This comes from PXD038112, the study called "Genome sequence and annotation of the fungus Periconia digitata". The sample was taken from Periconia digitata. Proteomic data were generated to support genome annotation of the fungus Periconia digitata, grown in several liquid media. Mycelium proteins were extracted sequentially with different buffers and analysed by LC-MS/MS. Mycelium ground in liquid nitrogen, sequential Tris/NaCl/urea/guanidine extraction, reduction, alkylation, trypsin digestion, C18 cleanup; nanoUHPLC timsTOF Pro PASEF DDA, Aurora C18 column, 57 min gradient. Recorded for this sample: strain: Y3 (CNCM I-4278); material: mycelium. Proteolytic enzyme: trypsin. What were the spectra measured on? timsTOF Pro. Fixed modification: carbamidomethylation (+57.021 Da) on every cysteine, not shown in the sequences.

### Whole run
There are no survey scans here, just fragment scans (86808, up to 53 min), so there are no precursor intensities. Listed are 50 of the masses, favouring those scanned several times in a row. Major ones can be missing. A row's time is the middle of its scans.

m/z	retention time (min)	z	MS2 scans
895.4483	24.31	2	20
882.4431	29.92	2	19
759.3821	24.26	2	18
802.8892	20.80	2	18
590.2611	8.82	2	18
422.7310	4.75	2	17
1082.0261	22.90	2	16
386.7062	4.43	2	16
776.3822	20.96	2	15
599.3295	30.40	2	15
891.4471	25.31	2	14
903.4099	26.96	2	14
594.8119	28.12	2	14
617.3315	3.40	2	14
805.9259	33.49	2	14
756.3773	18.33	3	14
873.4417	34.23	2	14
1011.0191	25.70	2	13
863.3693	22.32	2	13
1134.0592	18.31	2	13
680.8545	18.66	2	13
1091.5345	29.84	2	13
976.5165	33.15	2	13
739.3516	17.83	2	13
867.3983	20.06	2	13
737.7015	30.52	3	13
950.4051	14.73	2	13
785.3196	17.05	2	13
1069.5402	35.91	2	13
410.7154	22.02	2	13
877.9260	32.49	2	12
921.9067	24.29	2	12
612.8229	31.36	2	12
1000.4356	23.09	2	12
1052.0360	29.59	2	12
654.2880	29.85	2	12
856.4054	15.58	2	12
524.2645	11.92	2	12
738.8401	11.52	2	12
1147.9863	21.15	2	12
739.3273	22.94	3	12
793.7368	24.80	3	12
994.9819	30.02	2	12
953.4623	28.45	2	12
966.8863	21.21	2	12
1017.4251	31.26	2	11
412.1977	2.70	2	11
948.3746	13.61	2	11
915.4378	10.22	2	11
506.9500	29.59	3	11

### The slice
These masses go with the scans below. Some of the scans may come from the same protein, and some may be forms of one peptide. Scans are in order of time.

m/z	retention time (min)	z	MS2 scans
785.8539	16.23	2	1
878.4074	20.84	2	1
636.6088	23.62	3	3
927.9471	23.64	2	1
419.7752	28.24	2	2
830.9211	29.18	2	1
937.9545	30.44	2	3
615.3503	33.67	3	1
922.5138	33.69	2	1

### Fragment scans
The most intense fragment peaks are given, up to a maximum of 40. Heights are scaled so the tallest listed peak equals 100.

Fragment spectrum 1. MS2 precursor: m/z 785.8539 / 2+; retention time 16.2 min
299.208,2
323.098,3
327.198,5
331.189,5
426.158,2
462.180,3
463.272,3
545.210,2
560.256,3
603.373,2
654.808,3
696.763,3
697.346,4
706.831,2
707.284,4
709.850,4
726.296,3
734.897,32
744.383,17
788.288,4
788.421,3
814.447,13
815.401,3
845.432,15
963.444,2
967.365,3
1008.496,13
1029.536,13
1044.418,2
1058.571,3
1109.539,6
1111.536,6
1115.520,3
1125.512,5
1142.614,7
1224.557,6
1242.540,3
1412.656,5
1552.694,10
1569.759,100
Matched peaks: y7 = 744.38 | y8 +T = 845.43 | y9 +Y = 1008.50 | y10 +T = 1109.54 | y11 +D = 1224.56 | y13 +ST = 1412.66 | y13²⁺ = 706.83 | b5 = 462.18 | b7 +TY = 726.30 | b11 = 1125.51 | y12-NH3²⁺ = 654.81 | b6-H2O = 545.21
Putative peptide: GTSTDTYTALNDPSK
Certainty: 0.99
Alternative assignments: none close
Source protein: DUF221-domain-containing protein (PDIGIT_LOCUS5722, A0A9W4XTW9)

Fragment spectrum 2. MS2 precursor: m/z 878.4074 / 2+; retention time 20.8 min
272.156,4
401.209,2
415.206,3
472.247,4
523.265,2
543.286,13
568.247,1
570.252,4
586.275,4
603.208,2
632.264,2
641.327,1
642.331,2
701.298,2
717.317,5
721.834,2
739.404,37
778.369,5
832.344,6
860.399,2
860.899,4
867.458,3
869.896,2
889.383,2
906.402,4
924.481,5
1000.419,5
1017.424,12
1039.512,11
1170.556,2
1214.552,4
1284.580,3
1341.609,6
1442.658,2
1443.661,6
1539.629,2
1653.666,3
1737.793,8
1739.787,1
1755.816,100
Matched peaks: y3 +EPR = 401.21 | y4 +A = 472.25 | y5 +A = 543.29 | y7 +PV = 739.40 | y8 +Q = 867.46 | y9 +G = 924.48 | y10 +D = 1039.51 | y11 +M = 1170.56 | y13 +GN = 1341.61 | y14 +T = 1442.66 | y14²⁺ = 721.83 | y15²⁺ +L = 778.37 | b6 = 586.28 | b7 +M = 717.32 | b8 +D = 832.34 | b10 +GQ = 1017.42 | b13 +PVA = 1284.58 | precursor-NH3²⁺ = 869.90 | precursor = 1755.82 | int. LTG = 272.16
Putative peptide: AELTGNMDGQPVAAEPR
Certainty: 0.99
Alternative assignments: none close
Source protein: Meiotically up-regulated protein Msb1/Mug8 domain-containing protein (PDIGIT_LOCUS4572, A0A9W4UC31)

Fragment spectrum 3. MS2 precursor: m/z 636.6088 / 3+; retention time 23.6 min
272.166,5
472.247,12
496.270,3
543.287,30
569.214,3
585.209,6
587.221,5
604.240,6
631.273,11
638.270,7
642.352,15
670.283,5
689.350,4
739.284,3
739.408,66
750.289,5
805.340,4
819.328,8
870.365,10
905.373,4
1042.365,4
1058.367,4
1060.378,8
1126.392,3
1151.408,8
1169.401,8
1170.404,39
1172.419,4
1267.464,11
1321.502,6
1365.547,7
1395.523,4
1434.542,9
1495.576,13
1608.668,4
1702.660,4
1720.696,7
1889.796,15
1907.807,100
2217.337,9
Matched peaks: y4 = 472.25 | y5 +A = 543.29 | y6 +V = 642.35 | y7 +P = 739.41 | y14 = 1495.58 | y15 +L = 1608.67 | b11 = 1169.40 | b13 +PV = 1365.55 | y14-H2O²⁺ = 739.28 | y16-NH3 = 1720.70 | b5-H2O = 496.27 | b11-H2O = 1151.41 | precursor = 1907.81
Putative peptide: VAELTGNMDGQPVAAEPR, carrying an iron(III) ion in place of three protons (+52.911 Da) at an undetermined site
Certainty: 0.40
Alternative assignments: another sequence or form (prob. 0.60)
Source protein: Meiotically up-regulated protein Msb1/Mug8 domain-containing protein (PDIGIT_LOCUS4572, A0A9W4UC31), if the peptide is right

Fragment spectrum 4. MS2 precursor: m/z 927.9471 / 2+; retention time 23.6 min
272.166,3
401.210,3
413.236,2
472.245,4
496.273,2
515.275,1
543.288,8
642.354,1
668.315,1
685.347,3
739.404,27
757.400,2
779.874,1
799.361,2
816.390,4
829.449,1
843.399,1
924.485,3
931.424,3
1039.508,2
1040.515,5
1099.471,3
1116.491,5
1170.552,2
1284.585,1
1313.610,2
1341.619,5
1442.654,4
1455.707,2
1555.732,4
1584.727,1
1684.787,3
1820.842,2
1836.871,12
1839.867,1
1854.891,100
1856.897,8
Relative to scan 2, this peptide measures about 99.08 Da heavier. Recurring here: scan 2's y4, y5, y7, y9, y10, y11, y13 and y14. Moved by the same mass: scan 2's b6 to 685.35 (b7 here), b7 to 816.39 (b8 here), b8 to 931.42 (b9 here), b10 to 1116.49 (b11 here).
Matched peaks: y2 +PR = 272.17 | y3 +E = 401.21 | y4 +A = 472.25 | y5 +A = 543.29 | y6 +V = 642.35 | y7 +P = 739.40 | y9 +GQ = 924.49 | y10 +D = 1039.51 | y11 +M = 1170.55 | y12 +N = 1284.59 | y13 +G = 1341.62 | y14 +T = 1442.65 | y15 +L = 1555.73 | y16 +E = 1684.79 | b4 = 413.24 | b7 +TGN = 685.35 | b8 +M = 816.39 | b9 +D = 931.42 | b11 +GQ = 1116.49 | b5-H2O = 496.27 | b7-NH3 = 668.32 | b8-NH3 = 799.36 | b11-NH3 = 1099.47 | precursor = 1854.89
Putative peptide: VAELTGNMDGQPVAAEPR
Certainty: 0.99
Alternative assignments: none close
Source protein: Meiotically up-regulated protein Msb1/Mug8 domain-containing protein (PDIGIT_LOCUS4572, A0A9W4UC31)

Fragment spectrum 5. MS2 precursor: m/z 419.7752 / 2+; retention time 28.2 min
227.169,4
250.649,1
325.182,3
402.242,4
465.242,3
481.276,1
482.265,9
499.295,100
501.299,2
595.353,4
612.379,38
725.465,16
Matched peaks: y3 +LNR = 402.24 | y4 +P = 499.30 | y5 +L = 612.38 | y6 +L = 725.47 | y4-NH3 = 482.27 | y5-NH3 = 595.35
Putative peptide: ILLPLNR
Certainty: 0.65
Alternative assignments: LLIPLNR (prob. 0.30)
Source protein: DUF221-domain-containing protein (PDIGIT_LOCUS5722, A0A9W4XTW9)

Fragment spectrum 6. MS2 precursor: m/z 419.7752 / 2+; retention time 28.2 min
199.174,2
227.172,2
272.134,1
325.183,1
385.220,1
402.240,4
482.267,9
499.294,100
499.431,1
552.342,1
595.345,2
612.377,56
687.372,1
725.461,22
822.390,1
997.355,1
Matched peaks: y3 +LNR = 402.24 | y4 +P = 499.29 | y5 +L = 612.38 | y6 +L = 725.46 | b2 +IL = 227.17 | y2-NH3 = 272.13 | y3-NH3 = 385.22 | y4-NH3 = 482.27 | y5-NH3 = 595.35 | int. PLN = 325.18
Putative peptide: ILLPLNR
Certainty: 0.65
Alternative assignments: LLIPLNR (prob. 0.30)
Source protein: DUF221-domain-containing protein (PDIGIT_LOCUS5722, A0A9W4XTW9)

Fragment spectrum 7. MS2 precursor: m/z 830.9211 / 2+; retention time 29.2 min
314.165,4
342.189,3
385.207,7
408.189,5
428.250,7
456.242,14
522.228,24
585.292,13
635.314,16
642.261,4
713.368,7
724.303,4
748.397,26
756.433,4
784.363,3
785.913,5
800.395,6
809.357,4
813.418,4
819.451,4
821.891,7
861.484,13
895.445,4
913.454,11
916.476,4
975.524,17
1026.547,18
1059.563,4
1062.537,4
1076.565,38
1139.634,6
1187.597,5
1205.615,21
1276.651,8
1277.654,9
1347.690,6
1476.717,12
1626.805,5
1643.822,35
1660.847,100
Matched peaks: y3 +CTK = 408.19 | y4 +N = 522.23 | y5 +I = 635.31 | y6 +I = 748.40 | y7 +L = 861.48 | y8 +N = 975.52 | y9 +T = 1076.57 | y10 +E = 1205.62 | y11 +A = 1276.65 | y12 +A = 1347.69 | y13 +E = 1476.72 | b3 +ALE = 314.17 | b4 +A = 385.21 | b5 +A = 456.24 | b6 +E = 585.29 | b9 +TNL = 913.45 | b10 +I = 1026.55 | b11 +I = 1139.63 | y10-H2O = 1187.60 | b9-H2O = 895.45 | a5 = 428.25 | precursor = 1660.85 | y11 M+1 = 1277.65
Putative peptide: ALEAAETNLIINCTK
Certainty: 0.99
Alternative assignments: none close
Source protein: DUF221-domain-containing protein (PDIGIT_LOCUS5722, A0A9W4XTW9)

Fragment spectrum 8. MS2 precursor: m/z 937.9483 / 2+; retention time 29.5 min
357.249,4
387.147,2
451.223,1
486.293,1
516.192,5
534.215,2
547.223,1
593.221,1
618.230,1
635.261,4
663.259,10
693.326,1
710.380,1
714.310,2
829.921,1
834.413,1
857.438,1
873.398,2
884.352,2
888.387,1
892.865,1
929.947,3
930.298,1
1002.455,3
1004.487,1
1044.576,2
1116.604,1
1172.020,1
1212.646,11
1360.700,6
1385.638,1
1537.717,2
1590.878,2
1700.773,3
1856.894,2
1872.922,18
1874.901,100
Matched peaks: y3 +PIK = 357.25 | y4 +E = 486.29 | y11 = 1212.65 | b4 = 387.15 | b5 +E = 516.19 | b6 +F = 663.26 | b8 +PL = 873.40 | b9 +E = 1002.46 | precursor = 1874.90
Putative peptide: AEGEEFPLETNTAEPIK
Certainty: 0.90
Alternative assignments: none close
Source protein: DUF221-domain-containing protein (PDIGIT_LOCUS5722, A0A9W4XTW9)

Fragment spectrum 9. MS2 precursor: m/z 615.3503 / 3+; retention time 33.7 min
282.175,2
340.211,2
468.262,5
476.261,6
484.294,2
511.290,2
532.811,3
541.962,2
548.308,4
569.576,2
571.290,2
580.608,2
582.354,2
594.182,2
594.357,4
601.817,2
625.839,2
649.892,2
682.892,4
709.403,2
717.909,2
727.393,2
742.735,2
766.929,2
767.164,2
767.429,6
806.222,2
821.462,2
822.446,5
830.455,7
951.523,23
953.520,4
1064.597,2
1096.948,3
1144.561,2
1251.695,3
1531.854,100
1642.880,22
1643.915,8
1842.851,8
Matched peaks: y9 = 951.52 | y9²⁺ = 476.26 | y10 +I = 1064.60 | y10²⁺ = 532.81 | y11²⁺ +W = 625.84 | y13²⁺ +AI = 717.91 | y14 +P = 1531.85 | y14³⁺ = 511.29 | y15²⁺ +Q = 830.46 | b6 = 594.36 | y13-NH3²⁺ = 709.40 | y15-NH3 = 1642.88 | y15-H2O²⁺ = 821.46
Putative peptide: AIQPAIWIPHDTIGIAK
Certainty: 0.90
Alternative assignments: none close
Source protein: DUF221-domain-containing protein (PDIGIT_LOCUS5722, A0A9W4XTW9)

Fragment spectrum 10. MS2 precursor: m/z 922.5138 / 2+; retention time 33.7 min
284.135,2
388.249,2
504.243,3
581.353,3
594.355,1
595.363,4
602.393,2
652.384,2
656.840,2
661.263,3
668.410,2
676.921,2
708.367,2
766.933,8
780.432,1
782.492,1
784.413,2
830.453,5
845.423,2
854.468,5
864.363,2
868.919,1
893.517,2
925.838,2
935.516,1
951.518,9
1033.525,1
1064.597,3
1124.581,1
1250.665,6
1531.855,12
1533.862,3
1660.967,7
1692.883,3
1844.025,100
Same neutral mass as scan 9, at another charge and at about the same time. Recurring here: scan 9's b6, y9, y10, y14 and y15²⁺.
Matched peaks: y4 = 388.25 | y6 +TI = 602.39 | y8 +HD = 854.47 | y9 +P = 951.52 | y10 +I = 1064.60 | y11 +W = 1250.67 | y14 +PAI = 1531.86 | y15²⁺ +Q = 830.45 | b6 = 594.36 | b7 +W = 780.43 | b8 +I = 893.52 | precursor = 1844.03
Putative peptide: AIQPAIWIPHDTIGIAK
Certainty: 0.99
Alternative assignments: none close
Source protein: DUF221-domain-containing protein (PDIGIT_LOCUS5722, A0A9W4XTW9)

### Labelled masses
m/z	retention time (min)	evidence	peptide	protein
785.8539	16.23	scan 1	GTSTDTYTALNDPSK	DUF221-domain-containing protein (A0A9W4XTW9)
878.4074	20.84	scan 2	AELTGNMDGQPVAAEPR	Meiotically up-regulated protein Msb1/Mug8 domain-containing protein (A0A9W4UC31)
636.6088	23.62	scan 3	VAELTGNMDGQPVAAEPR with an iron(III) ion in place of three protons (+52.911 Da) (unlocalised) (only a guess)	Meiotically up-regulated protein Msb1/Mug8 domain-containing protein (A0A9W4UC31), if the peptide is right
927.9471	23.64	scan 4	VAELTGNMDGQPVAAEPR	Meiotically up-regulated protein Msb1/Mug8 domain-containing protein (A0A9W4UC31)
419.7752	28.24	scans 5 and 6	ILLPLNR (I or L uncertain)	DUF221-domain-containing protein (A0A9W4XTW9)
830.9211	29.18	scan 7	ALEAAETNLIINCTK	DUF221-domain-containing protein (A0A9W4XTW9)
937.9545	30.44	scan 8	AEGEEFPLETNTAEPIK	DUF221-domain-containing protein (A0A9W4XTW9)
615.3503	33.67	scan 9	AIQPAIWIPHDTIGIAK	DUF221-domain-containing protein (A0A9W4XTW9)
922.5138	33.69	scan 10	AIQPAIWIPHDTIGIAK	DUF221-domain-containing protein (A0A9W4XTW9)

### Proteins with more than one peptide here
- Scans 1, 5, 6, 7, 8, 9 and 10: 5 peptides of DUF221-domain-containing protein (PDIGIT_LOCUS5722, A0A9W4XTW9). These scans cover residues 142-148, 273-287, 436-450, 511-527 and 1183-1199 of its 1244 residues.
- Scans 2 and 4: 2 peptides of Meiotically up-regulated protein Msb1/Mug8 domain-containing protein (PDIGIT_LOCUS4572, A0A9W4UC31). These scans cover residues 1012-1029 of its 1030 residues. Scan 3 may belong here too.